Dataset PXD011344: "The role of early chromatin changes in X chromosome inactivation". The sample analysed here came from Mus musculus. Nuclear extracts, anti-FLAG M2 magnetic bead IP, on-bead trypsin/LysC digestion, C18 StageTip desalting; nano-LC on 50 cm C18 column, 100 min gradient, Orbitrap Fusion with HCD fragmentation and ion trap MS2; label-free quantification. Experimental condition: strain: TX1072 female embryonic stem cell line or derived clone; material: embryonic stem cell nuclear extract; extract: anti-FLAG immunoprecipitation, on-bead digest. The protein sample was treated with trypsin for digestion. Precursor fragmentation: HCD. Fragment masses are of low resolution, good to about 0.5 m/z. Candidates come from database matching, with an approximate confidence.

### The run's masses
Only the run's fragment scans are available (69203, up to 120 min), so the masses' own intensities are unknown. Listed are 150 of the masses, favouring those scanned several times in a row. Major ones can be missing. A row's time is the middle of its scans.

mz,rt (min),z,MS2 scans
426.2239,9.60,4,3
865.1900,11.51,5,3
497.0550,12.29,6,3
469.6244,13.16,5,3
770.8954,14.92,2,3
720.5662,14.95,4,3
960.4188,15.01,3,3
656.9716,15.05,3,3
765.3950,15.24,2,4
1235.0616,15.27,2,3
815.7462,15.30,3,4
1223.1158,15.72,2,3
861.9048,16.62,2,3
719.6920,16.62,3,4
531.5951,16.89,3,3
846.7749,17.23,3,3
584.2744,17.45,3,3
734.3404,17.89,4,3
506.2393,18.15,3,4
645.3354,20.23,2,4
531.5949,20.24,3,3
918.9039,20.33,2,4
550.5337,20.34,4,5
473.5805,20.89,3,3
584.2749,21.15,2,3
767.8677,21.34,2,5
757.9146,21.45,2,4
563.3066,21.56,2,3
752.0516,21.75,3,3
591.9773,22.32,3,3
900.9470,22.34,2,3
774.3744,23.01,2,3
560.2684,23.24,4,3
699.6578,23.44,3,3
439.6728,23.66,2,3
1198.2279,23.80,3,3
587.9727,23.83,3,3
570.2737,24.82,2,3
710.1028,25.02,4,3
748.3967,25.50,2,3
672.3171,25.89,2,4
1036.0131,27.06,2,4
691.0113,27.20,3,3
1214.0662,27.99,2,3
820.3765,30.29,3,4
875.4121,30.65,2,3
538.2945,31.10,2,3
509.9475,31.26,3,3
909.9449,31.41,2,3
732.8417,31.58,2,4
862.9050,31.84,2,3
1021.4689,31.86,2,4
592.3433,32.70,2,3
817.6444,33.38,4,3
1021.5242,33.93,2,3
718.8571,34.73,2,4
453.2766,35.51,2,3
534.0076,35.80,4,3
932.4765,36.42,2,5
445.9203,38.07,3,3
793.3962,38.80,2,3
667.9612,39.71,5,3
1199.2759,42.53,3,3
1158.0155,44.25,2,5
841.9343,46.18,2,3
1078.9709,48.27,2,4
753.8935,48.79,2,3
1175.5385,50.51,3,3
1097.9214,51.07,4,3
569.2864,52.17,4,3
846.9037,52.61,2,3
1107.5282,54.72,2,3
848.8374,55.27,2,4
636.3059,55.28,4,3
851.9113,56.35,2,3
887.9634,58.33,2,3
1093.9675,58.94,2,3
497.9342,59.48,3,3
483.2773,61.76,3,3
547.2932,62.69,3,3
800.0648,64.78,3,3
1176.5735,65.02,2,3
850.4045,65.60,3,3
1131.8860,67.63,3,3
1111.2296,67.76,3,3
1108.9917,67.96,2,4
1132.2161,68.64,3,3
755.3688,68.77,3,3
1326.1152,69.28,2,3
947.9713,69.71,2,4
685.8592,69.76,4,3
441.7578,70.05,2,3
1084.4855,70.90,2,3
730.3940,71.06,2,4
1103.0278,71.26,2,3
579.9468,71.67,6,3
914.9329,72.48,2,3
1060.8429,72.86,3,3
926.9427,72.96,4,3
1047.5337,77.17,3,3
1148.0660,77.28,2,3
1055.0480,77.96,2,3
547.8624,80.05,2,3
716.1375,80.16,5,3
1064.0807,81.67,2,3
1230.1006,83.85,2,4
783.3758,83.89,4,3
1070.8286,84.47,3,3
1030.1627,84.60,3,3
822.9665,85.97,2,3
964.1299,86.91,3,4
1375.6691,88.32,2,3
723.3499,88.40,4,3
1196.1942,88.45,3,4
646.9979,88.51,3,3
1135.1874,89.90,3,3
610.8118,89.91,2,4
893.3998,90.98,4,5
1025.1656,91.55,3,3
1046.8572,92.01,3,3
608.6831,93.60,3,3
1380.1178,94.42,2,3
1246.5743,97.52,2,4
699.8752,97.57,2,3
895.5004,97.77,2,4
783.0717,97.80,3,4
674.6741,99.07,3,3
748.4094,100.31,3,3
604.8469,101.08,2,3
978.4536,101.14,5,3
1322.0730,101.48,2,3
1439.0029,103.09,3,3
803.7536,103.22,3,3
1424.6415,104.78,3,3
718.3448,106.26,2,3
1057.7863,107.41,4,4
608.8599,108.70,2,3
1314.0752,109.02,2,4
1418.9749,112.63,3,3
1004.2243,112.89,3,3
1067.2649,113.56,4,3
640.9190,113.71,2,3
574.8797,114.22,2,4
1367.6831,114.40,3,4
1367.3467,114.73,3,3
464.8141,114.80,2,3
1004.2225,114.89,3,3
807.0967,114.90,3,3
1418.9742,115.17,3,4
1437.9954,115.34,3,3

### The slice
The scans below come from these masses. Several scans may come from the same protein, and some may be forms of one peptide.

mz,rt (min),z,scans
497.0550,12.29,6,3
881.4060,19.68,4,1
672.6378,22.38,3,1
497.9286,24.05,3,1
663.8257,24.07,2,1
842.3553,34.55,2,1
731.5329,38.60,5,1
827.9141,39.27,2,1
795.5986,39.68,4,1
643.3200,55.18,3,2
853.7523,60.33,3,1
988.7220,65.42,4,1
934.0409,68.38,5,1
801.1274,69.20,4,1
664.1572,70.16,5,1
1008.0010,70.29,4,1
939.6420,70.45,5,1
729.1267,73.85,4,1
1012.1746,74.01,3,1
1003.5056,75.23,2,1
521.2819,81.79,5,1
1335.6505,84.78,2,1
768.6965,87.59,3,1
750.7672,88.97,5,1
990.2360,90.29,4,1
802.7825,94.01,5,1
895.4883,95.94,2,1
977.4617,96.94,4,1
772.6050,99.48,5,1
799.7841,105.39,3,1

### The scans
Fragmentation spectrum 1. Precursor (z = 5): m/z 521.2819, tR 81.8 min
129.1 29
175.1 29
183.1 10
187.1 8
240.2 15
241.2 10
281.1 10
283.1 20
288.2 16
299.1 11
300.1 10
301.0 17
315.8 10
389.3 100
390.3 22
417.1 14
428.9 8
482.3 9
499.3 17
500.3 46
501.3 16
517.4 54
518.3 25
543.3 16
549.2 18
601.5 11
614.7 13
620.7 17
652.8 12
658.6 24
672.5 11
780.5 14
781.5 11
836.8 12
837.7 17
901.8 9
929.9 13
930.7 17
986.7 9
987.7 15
ID: KEEMDKLLDKISELEGNLQTLR - confident
Source protein: Neurabin-2 (Ppp1r9b, Q6R891)
Matched peaks: y1+ at 175.1; b2-H2O+ at 240.2; y2+ at 288.2; y5++ at 315.8; y3+ at 389.3; y3+ isotope at 390.3; y4-H2O+ at 499.3; y4+ at 517.4; b16+++ at 620.7; b17+++ at 658.6; b11++ at 672.5; b13++ at 780.5; b15++ at 901.8; b16++ at 929.9

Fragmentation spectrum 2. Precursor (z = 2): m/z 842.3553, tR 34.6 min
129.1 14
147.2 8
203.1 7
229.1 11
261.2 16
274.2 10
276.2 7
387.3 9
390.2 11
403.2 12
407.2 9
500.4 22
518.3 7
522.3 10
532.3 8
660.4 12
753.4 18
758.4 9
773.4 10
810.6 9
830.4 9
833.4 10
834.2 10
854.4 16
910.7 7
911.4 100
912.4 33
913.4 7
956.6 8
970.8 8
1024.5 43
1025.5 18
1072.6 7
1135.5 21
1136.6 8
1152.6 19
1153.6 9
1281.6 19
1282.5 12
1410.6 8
ID: AAMEEQLGTCQDMEK - confident
Source protein: Adenomatous polyposis coli protein (Apc, Q61315)
Matched peaks: y1-H2O+ at 129.1; y1+ at 147.2; b3+ at 274.2; y2+ at 276.2; y3-NH3+ at 390.2; b4+ at 403.2; y3+ at 407.2; y4+ at 522.3; b5+ at 532.3; b6+ at 660.4; y6+ at 753.4; b7+ at 773.4; b8+ at 830.4; parent-H2O++ at 833.4; y7+ at 854.4; y8+ at 911.4; y8+ isotope at 912.4; y9+ at 1024.5; y9+ isotope at 1025.5; y10-NH3+ at 1135.5; y10-NH3+ isotope at 1136.6; y10+ at 1152.6; y10+ isotope at 1153.6; y11+ at 1281.6; y11+ isotope at 1282.5; y12+ at 1410.6

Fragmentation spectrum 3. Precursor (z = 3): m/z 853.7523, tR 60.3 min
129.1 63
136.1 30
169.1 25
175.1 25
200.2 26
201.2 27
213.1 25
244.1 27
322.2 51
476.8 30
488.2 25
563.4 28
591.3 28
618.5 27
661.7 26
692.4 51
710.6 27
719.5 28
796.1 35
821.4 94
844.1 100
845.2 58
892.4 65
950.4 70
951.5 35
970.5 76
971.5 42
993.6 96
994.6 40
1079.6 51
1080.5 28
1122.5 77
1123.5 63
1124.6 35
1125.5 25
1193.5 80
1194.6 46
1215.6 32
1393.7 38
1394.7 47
ID: GTEAKPGQSNPVSIAETAETCIAER - confident
Source protein: Adenomatous polyposis coli protein (Apc, Q61315)
Matched peaks: y1+ at 175.1; b5++ at 244.1; b10-H2O++ at 476.8; y4+ at 488.2; y5+ at 591.3; b13-H2O++ at 618.5; y6+ at 692.4; b15-H2O++ at 710.6; b15++ at 719.5; y7+ at 821.4; y8+ at 892.4; b10+ at 970.5; b10+ isotope at 971.5; y9+ at 993.6; y9+ isotope at 994.6; y10+ at 1122.5; y10+ isotope at 1123.5; y11+ at 1193.5; y11+ isotope at 1194.6; y13+ at 1393.7

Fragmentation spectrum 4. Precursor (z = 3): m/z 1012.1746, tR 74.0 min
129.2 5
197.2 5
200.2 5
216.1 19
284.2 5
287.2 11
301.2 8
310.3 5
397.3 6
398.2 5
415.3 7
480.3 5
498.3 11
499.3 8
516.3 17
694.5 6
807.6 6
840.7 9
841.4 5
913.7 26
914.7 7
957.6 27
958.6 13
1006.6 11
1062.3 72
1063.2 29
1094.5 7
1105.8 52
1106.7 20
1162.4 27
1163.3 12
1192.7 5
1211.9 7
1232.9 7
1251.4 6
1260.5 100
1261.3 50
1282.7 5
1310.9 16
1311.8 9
ID: SQAQTPVLSPSLPDMSLSTHPSVQAGGWR - probable
Source protein: Adenomatous polyposis coli protein (Apc, Q61315)
Matched peaks: b2+ at 216.1; b3+ at 287.2; b4-H2O+ at 397.3; b4+ at 415.3; b5-H2O+ at 498.3; b5+ at 516.3; b7-H2O+ at 694.5; y24+++ at 840.7; y17++ at 913.7; y9+ at 957.6; y9+ isotope at 958.6; parent-H2O+++ at 1006.6; y20++ at 1062.3; y10+ at 1094.5; y21++ at 1105.8; y22++ at 1162.4; b12-NH3+ at 1192.7; y23++ at 1211.9; y24++ at 1260.5; y12+ at 1282.7; y25++ at 1310.9

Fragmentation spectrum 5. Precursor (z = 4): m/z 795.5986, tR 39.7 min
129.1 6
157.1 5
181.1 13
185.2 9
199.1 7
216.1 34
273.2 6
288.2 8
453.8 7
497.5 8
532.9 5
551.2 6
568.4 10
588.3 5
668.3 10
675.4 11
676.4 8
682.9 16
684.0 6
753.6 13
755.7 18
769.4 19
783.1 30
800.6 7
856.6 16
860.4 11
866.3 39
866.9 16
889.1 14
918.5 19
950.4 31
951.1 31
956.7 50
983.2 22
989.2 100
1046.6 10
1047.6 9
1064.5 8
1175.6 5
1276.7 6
ID: none found

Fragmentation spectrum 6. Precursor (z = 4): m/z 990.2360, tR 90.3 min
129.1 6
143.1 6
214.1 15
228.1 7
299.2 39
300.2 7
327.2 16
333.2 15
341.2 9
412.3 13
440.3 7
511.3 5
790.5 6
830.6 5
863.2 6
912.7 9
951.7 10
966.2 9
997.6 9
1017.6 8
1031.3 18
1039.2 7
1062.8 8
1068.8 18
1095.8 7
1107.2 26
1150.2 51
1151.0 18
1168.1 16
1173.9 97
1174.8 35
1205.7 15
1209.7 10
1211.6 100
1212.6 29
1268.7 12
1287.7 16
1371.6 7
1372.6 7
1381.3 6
ID: VGGILAEDLTLDLKDLQRPDSEHAFSPDSENFDWK - probable
Source protein: a variant or close relative of Adenomatous polyposis coli protein (Apc, Q61315)
Matched peaks: b3+ at 214.1; a4+ at 299.2; b4+ at 327.2; y2+ at 333.2; a5+ at 412.3; b5+ at 440.3; b6+ at 511.3; y13++ at 790.5; b24+++ at 863.2; b10-H2O+ at 951.7; y25+++ at 997.6; y26+++ at 1031.3; y27+++ at 1068.8; y28+++ at 1107.2; y29+++ at 1150.2; y30+++ at 1173.9; b33+++ at 1209.7; y31+++ at 1211.6; y11+ at 1371.6; y11+ isotope at 1372.6; y23++ at 1381.3

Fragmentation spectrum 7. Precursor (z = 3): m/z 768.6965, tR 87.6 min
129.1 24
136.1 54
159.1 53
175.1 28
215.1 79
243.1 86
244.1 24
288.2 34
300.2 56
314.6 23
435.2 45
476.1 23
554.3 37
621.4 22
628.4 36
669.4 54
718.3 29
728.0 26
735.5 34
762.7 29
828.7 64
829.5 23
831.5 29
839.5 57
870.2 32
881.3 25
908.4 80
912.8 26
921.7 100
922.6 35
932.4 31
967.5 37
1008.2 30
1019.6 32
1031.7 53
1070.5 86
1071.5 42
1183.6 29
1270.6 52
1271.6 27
ID: LEGYWGEAQSLCQAVDEHLR - confident
Source protein: Neurabin-2 (Ppp1r9b, Q6R891)
Matched peaks: imm(Y) at 136.1; imm(W) at 159.1; y1+ at 175.1; a2+ at 215.1; b2+ at 243.1; y2+ at 288.2; b3+ at 300.2; y4+ at 554.3; a5+ at 621.4; b12++ or y5+ at 669.4; y13++ at 735.5; parent-H2O+++ at 762.7; y15++ at 828.7; y7+ at 839.5; y16-H2O++ or y16-NH3++ at 912.8; y16++ at 921.7; y8+ at 967.5; y18++ at 1031.7; y9+ at 1070.5; y9+ isotope at 1071.5; y10+ at 1183.6; y11+ at 1270.6; y11+ isotope at 1271.6

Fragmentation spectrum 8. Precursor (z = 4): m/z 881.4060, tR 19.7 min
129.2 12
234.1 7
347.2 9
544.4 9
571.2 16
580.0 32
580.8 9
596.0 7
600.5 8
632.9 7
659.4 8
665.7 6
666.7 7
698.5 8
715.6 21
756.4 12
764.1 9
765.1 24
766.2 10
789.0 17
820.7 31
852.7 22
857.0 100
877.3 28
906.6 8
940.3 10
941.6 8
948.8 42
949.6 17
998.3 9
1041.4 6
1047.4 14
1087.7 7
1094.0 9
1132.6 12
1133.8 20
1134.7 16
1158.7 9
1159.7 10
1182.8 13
ID: FAVTN[+0.9840]QIGPVEVDSAPVGVNPCYDGSHTCDTTAR at M+1 - unlikely; else FAVTNQIGPVEVDSAPVGVNPCYDGSHTCDTTAR at M+2 - unlikely; else FAVTNQ[+0.9840]IGPVEVDSAPVGVNPCYDGSHTCDTTAR at M+1 - unlikely; else FAVTNQIGPVEVDSAPVGVN[+0.9840]PCYDGSHTCDTTAR at M+1 - unlikely
Deamidation and a 13C precursor both add about 1 Da.
Source protein: Nidogen-2 (Nid2, O88322), if the peptide is right
Matched peaks (top candidate): y3+ at 347.2; y18+++ at 632.9; y13++ at 715.6; y14++ at 764.1; y23+++ at 789.0; y15++ at 820.7; y18++ at 948.8; b20++ at 998.3; b21++ at 1047.4; y22++ at 1133.8; y23++ at 1182.8

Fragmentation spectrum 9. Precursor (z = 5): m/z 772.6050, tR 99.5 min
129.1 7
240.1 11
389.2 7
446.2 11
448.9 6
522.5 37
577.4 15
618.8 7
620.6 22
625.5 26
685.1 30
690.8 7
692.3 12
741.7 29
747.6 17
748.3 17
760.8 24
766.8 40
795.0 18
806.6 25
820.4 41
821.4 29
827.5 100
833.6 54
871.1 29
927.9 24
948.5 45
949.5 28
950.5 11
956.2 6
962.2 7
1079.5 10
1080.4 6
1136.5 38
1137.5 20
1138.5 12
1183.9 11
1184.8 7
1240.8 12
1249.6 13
ID: RVERLELFPVELEKDSEGLGISIIGMGAGADMGLEK - confident
Source protein: Neurabin-2 (Ppp1r9b, Q6R891)
Matched peaks: y3+ at 389.2; y4+ at 446.2; b7++ at 448.9; b8++ at 522.5; y5+ at 577.4; b10++ at 620.6; y13++ at 625.5; b11++ at 685.1; y6+ at 692.3; b12++ at 741.7; b19+++ at 747.6; b20+++ at 766.8; y8+ at 820.4; b23+++ at 871.1; b15++ or b25+++ at 927.9; y10+ at 948.5; y10+ isotope at 949.5; b16-H2O++ at 962.2; y11+ at 1079.5; y11+ isotope at 1080.4; y12+ at 1136.5; y12+ isotope at 1137.5; y13+ at 1249.6

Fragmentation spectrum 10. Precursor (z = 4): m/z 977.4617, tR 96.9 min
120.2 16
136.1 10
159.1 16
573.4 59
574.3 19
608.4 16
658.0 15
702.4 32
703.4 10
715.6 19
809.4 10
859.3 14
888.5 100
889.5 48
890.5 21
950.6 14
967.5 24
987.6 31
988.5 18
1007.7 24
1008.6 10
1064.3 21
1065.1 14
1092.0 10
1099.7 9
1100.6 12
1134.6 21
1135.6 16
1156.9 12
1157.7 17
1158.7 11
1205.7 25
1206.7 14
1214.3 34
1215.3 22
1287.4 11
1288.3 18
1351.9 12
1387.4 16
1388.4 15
ID: ARHAQGGMWYGVDINNENIADNFQAFVWEPAMVR - confident
Source protein: T-complex protein 1 subunit eta (Cct7, P80313)
Matched peaks: imm(F) at 120.2; imm(Y) at 136.1; imm(W) at 159.1; y5+ at 573.4; y5+ isotope at 574.3; b11++ at 608.4; b12++ at 658.0; y6+ at 702.4; y6+ isotope at 703.4; b13++ at 715.6; b8+ at 809.4; y7+ at 888.5; y7+ isotope at 889.5; b17++ at 950.6; a9+ at 967.5; y8+ at 987.6; y8+ isotope at 988.5; b18++ at 1007.7; b19++ at 1064.3; b20++ at 1099.7; y9+ at 1134.6; y9+ isotope at 1135.6; b21++ at 1156.9; y10+ at 1205.7; y10+ isotope at 1206.7; b22++ at 1214.3; b23++ at 1287.4; b24++ at 1351.9; b25++ at 1387.4

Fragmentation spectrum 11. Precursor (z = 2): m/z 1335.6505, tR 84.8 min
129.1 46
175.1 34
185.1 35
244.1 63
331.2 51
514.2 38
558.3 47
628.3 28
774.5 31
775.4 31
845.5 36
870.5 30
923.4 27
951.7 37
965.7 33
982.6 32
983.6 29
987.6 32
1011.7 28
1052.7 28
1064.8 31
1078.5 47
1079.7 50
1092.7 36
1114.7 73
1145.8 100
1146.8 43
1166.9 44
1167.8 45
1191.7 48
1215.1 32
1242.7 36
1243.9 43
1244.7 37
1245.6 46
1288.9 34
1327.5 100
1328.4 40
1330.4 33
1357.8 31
ID: ALEAELDAQHLSETFDNIDNLSPK - probable
Source protein: Adenomatous polyposis coli protein (Apc, Q61315)
Matched peaks: y1-H2O+ at 129.1; b2+ at 185.1; y2+ at 244.1; y3+ at 331.2; b5+ at 514.2; y5+ at 558.3; b9-H2O+ at 923.4; b10+ at 1078.5; y22++ at 1243.9

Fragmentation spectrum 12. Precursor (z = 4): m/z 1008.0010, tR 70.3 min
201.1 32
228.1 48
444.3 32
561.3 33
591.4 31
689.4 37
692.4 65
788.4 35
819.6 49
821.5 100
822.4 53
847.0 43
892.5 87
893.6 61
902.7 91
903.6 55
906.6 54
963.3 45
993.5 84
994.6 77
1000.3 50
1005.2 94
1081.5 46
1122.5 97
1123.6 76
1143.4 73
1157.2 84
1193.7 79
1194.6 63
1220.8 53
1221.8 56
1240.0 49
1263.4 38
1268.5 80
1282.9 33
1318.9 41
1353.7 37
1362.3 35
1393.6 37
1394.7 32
Relative to scan 3, the neutral mass is about 1469.74 Da heavier. Recurring here: that scan's y5+, y6+, y7+, y8+, y9+, y10+, y11+ and y13+.
ID: LNSFVQVEAPEQKGTEAKPGQSNPVSIAETAETCIAER - probable
Source protein: Adenomatous polyposis coli protein (Apc, Q61315)
Matched peaks: b2+ at 228.1; b4-H2O+ at 444.3; b5+ at 561.3; y5+ at 591.4; b6+ at 689.4; y6+ at 692.4; b7+ at 788.4; y7+ at 821.5; y7+ isotope at 822.4; y8+ at 892.5; y8+ isotope at 893.6; y9+ at 993.5; y31+++ at 1081.5; y10+ at 1122.5; y10+ isotope at 1123.6; y33+++ at 1157.2; y11+ at 1193.7; y11+ isotope at 1194.6; b23++ at 1220.8; b25++ at 1318.9; b26++ at 1362.3; y13+ at 1393.6; y13+ isotope at 1394.7

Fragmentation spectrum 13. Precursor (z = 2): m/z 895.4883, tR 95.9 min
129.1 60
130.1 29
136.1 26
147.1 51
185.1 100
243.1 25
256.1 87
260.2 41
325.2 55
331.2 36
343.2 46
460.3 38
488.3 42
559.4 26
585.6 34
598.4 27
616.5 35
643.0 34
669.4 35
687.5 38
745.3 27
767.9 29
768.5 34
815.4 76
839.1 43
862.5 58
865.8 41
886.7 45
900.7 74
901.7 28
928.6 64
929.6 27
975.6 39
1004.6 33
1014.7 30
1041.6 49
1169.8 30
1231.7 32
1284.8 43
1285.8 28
ID: [+42.0106]-AAASYDQLLKQVEALK - confident
Source protein: Adenomatous polyposis coli protein (Apc, Q61315)
Matched peaks: y1-H2O+ at 129.1; imm(Y) at 136.1; y1+ at 147.1; b2+ at 185.1; y2-NH3+ at 243.1; b3+ at 256.1; y2+ at 260.2; b4-H2O+ at 325.2; y3+ at 331.2; b4+ at 343.2; y4+ at 460.3; b5-H2O+ at 488.3; y5+ at 559.4; y10++ at 585.6; b11++ at 616.5; y11++ at 643.0; y6+ at 687.5; y13++ at 767.9; y7+ at 815.4; y15++ at 839.1; b8+ at 862.5; parent-H2O++ at 886.7; y8+ at 928.6; y8+ isotope at 929.6; b9+ at 975.6; y9+ at 1041.6; y10+ at 1169.8; b11+ at 1231.7; y11+ at 1284.8; y11+ isotope at 1285.8

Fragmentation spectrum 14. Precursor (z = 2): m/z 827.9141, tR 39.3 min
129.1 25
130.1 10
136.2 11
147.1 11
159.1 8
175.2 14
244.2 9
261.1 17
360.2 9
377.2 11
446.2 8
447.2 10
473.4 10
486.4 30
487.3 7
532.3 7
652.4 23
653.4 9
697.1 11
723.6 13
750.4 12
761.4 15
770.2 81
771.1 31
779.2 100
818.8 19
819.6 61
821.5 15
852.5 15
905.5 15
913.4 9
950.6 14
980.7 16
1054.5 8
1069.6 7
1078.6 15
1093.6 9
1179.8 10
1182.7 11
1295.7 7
ID: QSTFIKEAPS[+79.9663]PTLR - probable
Source protein: Adenomatous polyposis coli protein (Apc, Q61315)
Matched peaks: y1+ at 175.2; b4-H2O+ at 446.2; b4-NH3+ at 447.2; y4+ at 486.4; y4+ isotope at 487.3; y6-H3PO4+ at 652.4; y5+ at 653.4; y7-H3PO4+ at 723.6; y6+ at 750.4; parent-H3PO4++ at 779.2; parent-H2O++ at 818.8; y7+ at 821.5; y8-H3PO4+ at 852.5; b8+ at 905.5; y8+ at 950.6; y9-H3PO4+ at 980.7; y9+ at 1078.6; y10-H3PO4+ at 1093.6

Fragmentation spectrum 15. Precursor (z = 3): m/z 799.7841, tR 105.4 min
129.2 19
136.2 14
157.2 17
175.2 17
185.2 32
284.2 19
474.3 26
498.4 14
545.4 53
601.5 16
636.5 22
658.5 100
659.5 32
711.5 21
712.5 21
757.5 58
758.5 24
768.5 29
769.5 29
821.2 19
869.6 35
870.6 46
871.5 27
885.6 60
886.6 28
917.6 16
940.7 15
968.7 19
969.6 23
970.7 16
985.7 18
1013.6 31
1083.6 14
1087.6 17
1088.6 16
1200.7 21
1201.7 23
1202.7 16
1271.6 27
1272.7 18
ID: ALVAQLKSESEDLQQVIASVLR - confident
Source protein: Adenomatous polyposis coli protein (Apc, Q61315)
Matched peaks: a2+ or y1-H2O+ at 157.2; y1+ at 175.2; b2+ at 185.2; b3+ at 284.2; y4+ at 474.3; y5+ at 545.4; y16+++ at 601.5; b12++ at 636.5; y6+ at 658.5; y6+ isotope at 659.5; y7+ at 757.5; y7+ isotope at 758.5; b15++ at 821.2; b16++ at 870.6; y8+ at 885.6; y8+ isotope at 886.6; y9+ at 1013.6; b12+ at 1271.6; b12+ isotope at 1272.7

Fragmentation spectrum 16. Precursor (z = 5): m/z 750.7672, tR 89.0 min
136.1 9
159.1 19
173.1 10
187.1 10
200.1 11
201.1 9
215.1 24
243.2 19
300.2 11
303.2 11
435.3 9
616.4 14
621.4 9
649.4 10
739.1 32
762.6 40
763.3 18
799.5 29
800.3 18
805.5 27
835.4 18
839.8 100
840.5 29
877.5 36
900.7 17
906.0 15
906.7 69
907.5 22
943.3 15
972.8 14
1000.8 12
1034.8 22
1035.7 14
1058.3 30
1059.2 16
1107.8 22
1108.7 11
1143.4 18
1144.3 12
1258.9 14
ID: LEGYWGEAQSLCQAVDEHLRETQAQYQALERK - confident
Source protein: Neurabin-2 (Ppp1r9b, Q6R891)
Matched peaks: imm(Y) at 136.1; imm(W) at 159.1; a2+ at 215.1; b2+ at 243.2; b3+ at 300.2; y2+ at 303.2; a4+ at 435.3; y5+ at 616.4; b5+ at 649.4; y18+++ at 739.1; y19+++ at 762.6; y20+++ at 805.5; b7+ at 835.4; y21+++ or b22+++ at 839.8; y22+++ at 877.5; b24+++ at 906.0; y25+++ at 972.8; y16++ at 1000.8; y27+++ at 1034.8; y17++ at 1058.3; y18++ at 1107.8; y19++ or b20++ at 1143.4; y21++ or b22++ at 1258.9

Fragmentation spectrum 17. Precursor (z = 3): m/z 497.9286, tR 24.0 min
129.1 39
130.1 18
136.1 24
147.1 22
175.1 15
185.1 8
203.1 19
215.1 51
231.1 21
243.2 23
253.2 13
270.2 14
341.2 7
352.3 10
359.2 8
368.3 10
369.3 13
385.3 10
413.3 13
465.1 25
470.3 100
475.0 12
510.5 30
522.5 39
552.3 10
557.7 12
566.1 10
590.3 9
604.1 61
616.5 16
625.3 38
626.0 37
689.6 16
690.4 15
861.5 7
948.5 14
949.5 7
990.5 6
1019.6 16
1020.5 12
ID: LETEASNMKEVLK - confident
Source protein: Adenomatous polyposis coli protein (Apc, Q61315)
Matched peaks: y1-H2O+ at 129.1; y1+ at 147.1; a2+ at 215.1; b2+ at 243.2; y3-H2O+ at 341.2; y3+ at 359.2; y4-H2O+ at 470.3; y8++ at 475.0; y9++ at 510.5; y5+ at 616.5; y11++ at 625.3; y7+ at 861.5; y8+ at 948.5; y8+ isotope at 949.5; y9+ at 1019.6; y9+ isotope at 1020.5

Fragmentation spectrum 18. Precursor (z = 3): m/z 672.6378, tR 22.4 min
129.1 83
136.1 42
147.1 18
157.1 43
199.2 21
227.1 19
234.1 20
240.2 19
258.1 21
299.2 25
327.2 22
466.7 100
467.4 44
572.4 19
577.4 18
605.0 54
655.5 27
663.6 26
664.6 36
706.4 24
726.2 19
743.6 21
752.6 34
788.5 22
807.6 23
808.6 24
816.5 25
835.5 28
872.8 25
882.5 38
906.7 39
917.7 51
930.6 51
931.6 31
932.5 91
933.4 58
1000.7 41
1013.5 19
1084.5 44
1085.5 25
ID: GVDNGRAPDMAPEEVDESK - confident
Source protein: Neurabin-2 (Ppp1r9b, Q6R891)
Matched peaks: a2+ or y1-H2O+ at 129.1; y1+ at 147.1; b2+ at 157.1; y2+ at 234.1; y8++ at 466.7; y5+ at 577.4; y6+ at 706.4; y7+ at 835.5; y16++ at 872.8; b9+ at 882.5; y17++ at 930.6; y8+ at 932.5; y8+ isotope at 933.4; b10+ at 1013.5; b11+ at 1084.5; b11+ isotope at 1085.5

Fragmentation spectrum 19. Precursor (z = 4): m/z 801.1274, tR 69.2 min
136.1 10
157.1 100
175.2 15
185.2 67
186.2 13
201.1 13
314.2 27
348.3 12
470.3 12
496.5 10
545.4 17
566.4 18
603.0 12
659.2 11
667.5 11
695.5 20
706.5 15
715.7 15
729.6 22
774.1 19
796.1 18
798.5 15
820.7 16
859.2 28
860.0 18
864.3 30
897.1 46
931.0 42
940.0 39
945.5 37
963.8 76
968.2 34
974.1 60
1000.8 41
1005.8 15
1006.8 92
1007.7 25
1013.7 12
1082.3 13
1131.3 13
ID: ALEAELDAQHLSETFDNIDNLS[+79.9663]PKASHR - probable
Source protein: Adenomatous polyposis coli protein (Apc, Q61315)
Matched peaks: a2+ or y1-H2O+ at 157.1; y1+ at 175.2; b2+ at 185.2; b3+ at 314.2; y6++ at 348.3; y4+ at 470.3; y9++ at 545.4; y10++ at 603.0; y12-H3PO4++ at 667.5; y6+ at 695.5; y13++ at 774.1; y14-H3PO4++ at 798.5; y22+++ at 859.2; y23-H3PO4+++ at 864.3; y23+++ at 897.1; y25-H3PO4+++ at 931.0; y24+++ at 940.0; y25+++ at 963.8; y26-H3PO4+++ at 974.1; y17++ at 1005.8; y26+++ at 1006.8; y18-H3PO4++ at 1013.7; y19-H3PO4++ at 1082.3; y19++ at 1131.3

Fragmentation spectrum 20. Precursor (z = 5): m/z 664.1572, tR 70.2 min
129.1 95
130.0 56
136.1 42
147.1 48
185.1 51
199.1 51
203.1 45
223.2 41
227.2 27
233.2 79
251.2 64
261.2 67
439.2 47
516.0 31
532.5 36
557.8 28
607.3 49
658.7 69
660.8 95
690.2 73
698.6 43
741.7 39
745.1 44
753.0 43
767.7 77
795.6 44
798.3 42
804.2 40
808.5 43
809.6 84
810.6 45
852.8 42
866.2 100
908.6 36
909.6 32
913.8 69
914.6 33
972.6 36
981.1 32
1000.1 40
ID: HLAGEVAKEWQELDDAEKAQREPLLTLVK - probable
Source protein: 26S proteasome non-ATPase regulatory subunit 2 (Psmd2, Q8VDM4)
Matched peaks: y1-H2O+ at 129.1; y1+ at 147.1; a2+ at 223.2; b2+ at 251.2; b6+ at 607.3; parent-H2O^5 at 660.8; y18+++ or b12++ at 690.2; y14++ at 798.3; b14++ at 804.2; y16++ at 913.8

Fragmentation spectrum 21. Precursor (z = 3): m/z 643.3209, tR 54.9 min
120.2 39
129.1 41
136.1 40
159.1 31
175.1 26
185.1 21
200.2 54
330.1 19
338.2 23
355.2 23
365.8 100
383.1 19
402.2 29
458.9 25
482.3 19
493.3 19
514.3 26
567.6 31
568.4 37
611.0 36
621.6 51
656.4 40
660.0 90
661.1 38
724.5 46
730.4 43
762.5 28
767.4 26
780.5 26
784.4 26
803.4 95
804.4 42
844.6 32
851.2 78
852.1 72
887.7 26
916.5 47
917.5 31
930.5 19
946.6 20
ID: unassigned

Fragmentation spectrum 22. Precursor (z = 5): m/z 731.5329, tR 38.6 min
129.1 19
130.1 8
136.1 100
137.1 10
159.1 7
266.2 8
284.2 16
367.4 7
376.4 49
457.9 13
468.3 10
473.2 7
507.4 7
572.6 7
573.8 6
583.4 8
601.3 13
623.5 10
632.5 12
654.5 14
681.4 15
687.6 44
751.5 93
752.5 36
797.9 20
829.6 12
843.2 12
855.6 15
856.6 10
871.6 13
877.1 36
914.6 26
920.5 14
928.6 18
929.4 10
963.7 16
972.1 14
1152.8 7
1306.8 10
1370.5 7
ID: RGQMKPSVESYSEDDESKFCSYGQYPADLAHK at M+1 - probable
Source protein: Adenomatous polyposis coli protein (Apc, Q61315)
Matched peaks: a1+ or y1-H2O+ at 129.1; imm(Y) at 136.1; y2-H2O+ at 266.2; y2+ at 284.2; y7++ at 376.4; y8++ at 457.9; y4+ at 468.3; b4+ at 473.2; b9++ at 507.4; b5+ at 601.3; b11++ at 632.5; y6+ at 654.5; y7+ at 751.5; y7+ isotope at 752.5; b14++ or b21+++ at 797.9; b15++ at 855.6; y8+ at 914.6; b17++ or y17-H2O++ at 963.7; b20++ at 1152.8; b24++ at 1370.5

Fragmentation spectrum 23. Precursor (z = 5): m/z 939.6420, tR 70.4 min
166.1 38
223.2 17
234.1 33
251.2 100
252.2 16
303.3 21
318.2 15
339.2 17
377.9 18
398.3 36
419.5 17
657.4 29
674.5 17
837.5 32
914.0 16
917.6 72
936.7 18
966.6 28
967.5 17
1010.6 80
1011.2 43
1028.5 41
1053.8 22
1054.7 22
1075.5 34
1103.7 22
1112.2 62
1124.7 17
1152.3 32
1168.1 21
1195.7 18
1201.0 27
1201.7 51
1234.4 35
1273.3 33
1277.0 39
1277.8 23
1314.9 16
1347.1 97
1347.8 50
ID: IHFSTAPIQVFSTYSNEDYDRRNEDVDPMAASAEYELEKR - probable
Source protein: Neurabin-2 (Ppp1r9b, Q6R891)
Matched peaks: a2+ at 223.2; b2+ at 251.2; y2+ at 303.3; b7++ at 377.9; b3+ at 398.3; y6++ at 419.5; b6+ at 657.4; y5+ at 674.5; y6+ at 837.5; y7+ at 966.6; y7+ isotope at 967.5; y19++ at 1112.2; y9+ at 1124.7; y29+++ at 1152.3; y10+ at 1195.7; y30+++ at 1201.0; y31+++ at 1234.4; y32+++ at 1277.0; b22++ at 1314.9; y34+++ at 1347.1

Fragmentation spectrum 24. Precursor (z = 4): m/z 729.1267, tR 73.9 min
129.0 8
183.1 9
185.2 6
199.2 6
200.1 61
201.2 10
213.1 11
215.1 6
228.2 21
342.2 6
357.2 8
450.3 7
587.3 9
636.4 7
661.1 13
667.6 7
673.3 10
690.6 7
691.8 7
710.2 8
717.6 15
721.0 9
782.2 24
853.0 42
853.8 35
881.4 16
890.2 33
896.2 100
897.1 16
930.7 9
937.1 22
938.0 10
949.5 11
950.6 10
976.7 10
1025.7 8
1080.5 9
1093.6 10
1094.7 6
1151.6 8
ID: NLEGANQHVSKELLDLAMQNAWFRK at M+1 - likely
Source protein: ATP-dependent RNA helicase DDX42 (Ddx42, Q810A7), if the peptide is right
Matched peaks: y1-H2O+ at 129.0; a2+ at 200.1; b2+ at 228.2; b3+ at 357.2; y3+ at 450.3; y4+ at 636.4; y11++ at 690.6; y22+++ at 853.0; b16++ at 881.4; y23-H2O+++ or y23-NH3+++ at 890.2; y23+++ at 896.2; y7+ at 949.5; y8+ at 1080.5; y18++ at 1093.6; y9+ at 1151.6

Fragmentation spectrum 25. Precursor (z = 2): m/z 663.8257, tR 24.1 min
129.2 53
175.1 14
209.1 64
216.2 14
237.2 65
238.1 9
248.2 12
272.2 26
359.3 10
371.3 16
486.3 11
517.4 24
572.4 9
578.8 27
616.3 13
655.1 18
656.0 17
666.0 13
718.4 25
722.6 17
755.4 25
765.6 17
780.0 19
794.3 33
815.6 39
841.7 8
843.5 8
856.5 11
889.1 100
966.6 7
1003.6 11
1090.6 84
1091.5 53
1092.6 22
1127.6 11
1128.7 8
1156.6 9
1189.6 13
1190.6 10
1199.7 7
ID: HVSFTPGDDVPR - confident
Source protein: Adenomatous polyposis coli protein (Apc, Q61315)
Matched peaks: y1+ at 175.1; a2+ at 209.1; b2+ at 237.2; y2+ at 272.2; y3+ at 371.3; y4+ at 486.3; b5+ at 572.4; parent-H2O++ at 655.1; y7+ at 755.4; y8+ at 856.5; y9+ at 1003.6; y10+ at 1090.6; y10+ isotope at 1091.5; y11+ at 1189.6; y11+ isotope at 1190.6

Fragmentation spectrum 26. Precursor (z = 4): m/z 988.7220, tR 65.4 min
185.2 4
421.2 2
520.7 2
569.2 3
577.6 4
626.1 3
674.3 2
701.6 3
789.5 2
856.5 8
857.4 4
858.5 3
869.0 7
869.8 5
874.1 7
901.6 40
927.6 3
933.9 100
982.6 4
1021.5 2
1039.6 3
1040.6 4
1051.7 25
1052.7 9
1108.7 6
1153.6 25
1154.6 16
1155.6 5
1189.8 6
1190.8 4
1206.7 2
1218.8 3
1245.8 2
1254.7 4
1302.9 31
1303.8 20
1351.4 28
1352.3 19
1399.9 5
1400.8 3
ID: LALPGHAESYNPPPEYLPTEEERSAWMQQEPVER at M+1 - unlikely; else LALPGHAESYNPPPEYLPTEEERSAWMQ[+0.9840]QEPVER - unlikely; else LALPGHAESYNPPPEYLPTEEERSAWMQQ[+0.9840]EPVER - unlikely
Source protein: Ribosome biogenesis protein BOP1 (Bop1, P97452), if the peptide is right
Matched peaks (top candidate): b2+ at 185.2; b11++ at 577.6; b12++ at 626.1; y17+++ at 701.6; b8+ at 789.5; y22+++ at 901.6; y23+++ at 933.9; b10-H2O+ at 1021.5; b10+ at 1039.6; y17++ at 1051.7; b11+ or b21++ at 1153.6; y19++ at 1189.8; y21++ at 1302.9; y22++ at 1351.4; y23++ at 1399.9

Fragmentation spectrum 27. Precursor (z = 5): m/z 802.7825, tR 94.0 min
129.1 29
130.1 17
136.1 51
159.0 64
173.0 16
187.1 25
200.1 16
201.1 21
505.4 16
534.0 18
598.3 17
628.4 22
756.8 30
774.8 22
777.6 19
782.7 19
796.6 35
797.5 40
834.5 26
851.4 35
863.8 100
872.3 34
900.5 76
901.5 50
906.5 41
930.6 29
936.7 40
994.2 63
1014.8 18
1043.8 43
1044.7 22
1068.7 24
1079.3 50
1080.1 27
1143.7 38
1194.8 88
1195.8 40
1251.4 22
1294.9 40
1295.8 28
ID: MEKLEGYWGEAQSLCQAVDEHLRETQAQYQALER - probable
Source protein: Neurabin-2 (Ppp1r9b, Q6R891)
Matched peaks: imm(Y) at 136.1; imm(W) at 159.0; y5-H2O+ at 598.3; b7+ at 851.4; y22+++ or b15++ at 863.8; y14++ at 872.3; y23+++ at 906.5; y15++ at 936.7; y16++ at 994.2; y17++ at 1043.8; y18++ at 1079.3; y20++ at 1194.8; y21++ at 1251.4; y22++ at 1294.9

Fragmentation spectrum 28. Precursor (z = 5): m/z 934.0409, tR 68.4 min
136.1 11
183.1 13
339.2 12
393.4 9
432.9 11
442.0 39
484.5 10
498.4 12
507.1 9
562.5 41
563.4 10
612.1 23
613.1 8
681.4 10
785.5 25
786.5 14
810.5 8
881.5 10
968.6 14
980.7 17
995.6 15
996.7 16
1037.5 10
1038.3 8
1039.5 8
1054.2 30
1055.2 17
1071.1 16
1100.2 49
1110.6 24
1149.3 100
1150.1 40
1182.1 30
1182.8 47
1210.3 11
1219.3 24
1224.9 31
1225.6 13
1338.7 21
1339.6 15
ID: KIHFSTAPIQVFSTYSNEDYDRRNEDVDPMAASAEYELEK - probable
Source protein: Neurabin-2 (Ppp1r9b, Q6R891)
Matched peaks: imm(Y) at 136.1; b7++ at 393.4; b8++ at 442.0; b9++ or a4+ at 498.4; b10++ at 562.5; b11++ at 612.1; y5+ at 681.4; b7+ at 785.5; b7+ isotope at 786.5; y6+ at 810.5; y7+ at 881.5; y8+ at 968.6; b9+ at 995.6; y26+++ at 1037.5; y9+ at 1039.5; y27+++ at 1071.1; y28+++ at 1100.2; y10+ at 1110.6; y29+++ at 1149.3; y30+++ at 1182.1; b31+++ at 1210.3; y31+++ at 1224.9; y12+ at 1338.7; y12+ isotope at 1339.6

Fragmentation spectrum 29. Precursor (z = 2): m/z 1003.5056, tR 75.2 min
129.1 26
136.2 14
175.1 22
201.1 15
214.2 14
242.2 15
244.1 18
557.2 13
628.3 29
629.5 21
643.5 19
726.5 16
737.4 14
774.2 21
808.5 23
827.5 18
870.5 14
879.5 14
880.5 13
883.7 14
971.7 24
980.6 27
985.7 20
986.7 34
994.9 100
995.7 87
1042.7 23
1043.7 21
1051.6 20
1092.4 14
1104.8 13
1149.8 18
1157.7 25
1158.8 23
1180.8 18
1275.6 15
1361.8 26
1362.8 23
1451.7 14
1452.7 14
ID: QLCDNAGFDATNILNKLR - confident
Source protein: T-complex protein 1 subunit eta (Cct7, P80313)
Matched peaks: y1+ at 175.1; a2+ at 214.2; b2+ at 242.2; b5-NH3+ at 557.2; b6-NH3+ at 628.3; y5+ at 643.5; y14++ at 774.2; y7+ at 870.5; y8+ at 971.7; parent-H2O++ at 994.9; y9+ at 1042.7; y10+ at 1157.7; y10+ isotope at 1158.8; y12+ at 1361.8; y12+ isotope at 1362.8

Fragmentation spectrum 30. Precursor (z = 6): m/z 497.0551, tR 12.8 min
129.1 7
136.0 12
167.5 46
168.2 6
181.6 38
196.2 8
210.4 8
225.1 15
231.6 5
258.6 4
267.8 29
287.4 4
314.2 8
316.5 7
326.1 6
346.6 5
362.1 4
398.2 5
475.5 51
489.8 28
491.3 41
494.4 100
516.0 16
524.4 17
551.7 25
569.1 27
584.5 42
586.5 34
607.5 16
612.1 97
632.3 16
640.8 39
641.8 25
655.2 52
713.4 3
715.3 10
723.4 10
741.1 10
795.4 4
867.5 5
ID: HSHGDGGNRHGDGGRHGDGYRYPESGSR - probable
Source protein: ATP-dependent RNA helicase DDX42 (Ddx42, Q810A7)
Matched peaks: imm(Y) at 136.0; b3++ at 181.6; b4++ at 210.4; b2+ at 225.1; b5++ at 267.8; y6++ at 316.5; b3+ at 362.1; y7++ at 398.2; parent-H2O^6 at 494.4; y16+++ at 584.5; y10++ at 586.5; y6+ at 632.3; y13++ or b15-NH3++ at 741.1; y7+ at 795.4

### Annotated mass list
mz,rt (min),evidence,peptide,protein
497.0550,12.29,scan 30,HSHGDGGNRHGDGGRHGDGYRYPESGSR,Ddx42
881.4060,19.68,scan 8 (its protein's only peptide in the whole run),FAVTN[+0.9840]QIGPVEVDSAPVGVNPCYDGSHTCDTTAR at M+1 (only a guess),"Nid2, if the peptide is right (rests on one peptide)"
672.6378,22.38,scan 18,GVDNGRAPDMAPEEVDESK,Ppp1r9b
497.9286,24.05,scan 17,LETEASNMKEVLK,Apc
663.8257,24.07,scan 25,HVSFTPGDDVPR,Apc
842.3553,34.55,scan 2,AAMEEQLGTCQDMEK,Apc
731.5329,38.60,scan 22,RGQMKPSVESYSEDDESKFCSYGQYPADLAHK at M+1,Apc
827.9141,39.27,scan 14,QSTFIKEAPS[+79.9663]PTLR,Apc
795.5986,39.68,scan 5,not assigned,-
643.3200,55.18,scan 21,not assigned,-
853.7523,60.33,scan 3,GTEAKPGQSNPVSIAETAETCIAER,Apc
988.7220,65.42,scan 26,LALPGHAESYNPPPEYLPTEEERSAWMQQEPVER at M+1 (only a guess),"Bop1, if the peptide is right"
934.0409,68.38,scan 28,KIHFSTAPIQVFSTYSNEDYDRRNEDVDPMAASAEYELEK,Ppp1r9b
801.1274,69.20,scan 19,ALEAELDAQHLSETFDNIDNLS[+79.9663]PKASHR,Apc
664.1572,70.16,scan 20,HLAGEVAKEWQELDDAEKAQREPLLTLVK,Psmd2
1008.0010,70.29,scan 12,LNSFVQVEAPEQKGTEAKPGQSNPVSIAETAETCIAER,Apc
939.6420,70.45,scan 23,IHFSTAPIQVFSTYSNEDYDRRNEDVDPMAASAEYELEKR,Ppp1r9b
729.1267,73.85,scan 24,NLEGANQHVSKELLDLAMQNAWFRK at M+1 (uncertain),"Ddx42, if the peptide is right"
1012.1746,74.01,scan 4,SQAQTPVLSPSLPDMSLSTHPSVQAGGWR,Apc
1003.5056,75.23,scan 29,QLCDNAGFDATNILNKLR,Cct7
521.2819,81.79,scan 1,KEEMDKLLDKISELEGNLQTLR,Ppp1r9b
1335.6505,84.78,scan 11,ALEAELDAQHLSETFDNIDNLSPK,Apc
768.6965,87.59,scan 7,LEGYWGEAQSLCQAVDEHLR,Ppp1r9b
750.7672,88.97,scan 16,LEGYWGEAQSLCQAVDEHLRETQAQYQALERK,Ppp1r9b
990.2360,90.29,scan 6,VGGILAEDLTLDLKDLQRPDSEHAFSPDSENFDWK,a variant or close relative of Apc
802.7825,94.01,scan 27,MEKLEGYWGEAQSLCQAVDEHLRETQAQYQALER,Ppp1r9b
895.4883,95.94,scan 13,[+42.0106]-AAASYDQLLKQVEALK,Apc
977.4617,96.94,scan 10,ARHAQGGMWYGVDINNENIADNFQAFVWEPAMVR,Cct7
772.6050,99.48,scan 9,RVERLELFPVELEKDSEGLGISIIGMGAGADMGLEK,Ppp1r9b
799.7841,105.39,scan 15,ALVAQLKSESEDLQQVIASVLR,Apc

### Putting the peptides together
- Scans 1, 7, 9, 16, 18, 23, 27 and 28: 8 peptides of Neurabin-2 (Ppp1r9b, Q6R891). These scans cover residues 365-383, 448-523, 720-754 and 791-812 of its 817 residues.
- Scans 2, 3, 4, 6, 11, 12, 13, 14, 15, 17, 19, 22 and 25: 13 peptides of Adenomatous polyposis coli protein (Apc, Q61315) or of its close relatives.
- Scans 10 and 29: 2 peptides of T-complex protein 1 subunit eta (Cct7, P80313). These scans cover residues 448-499 of its 544 residues.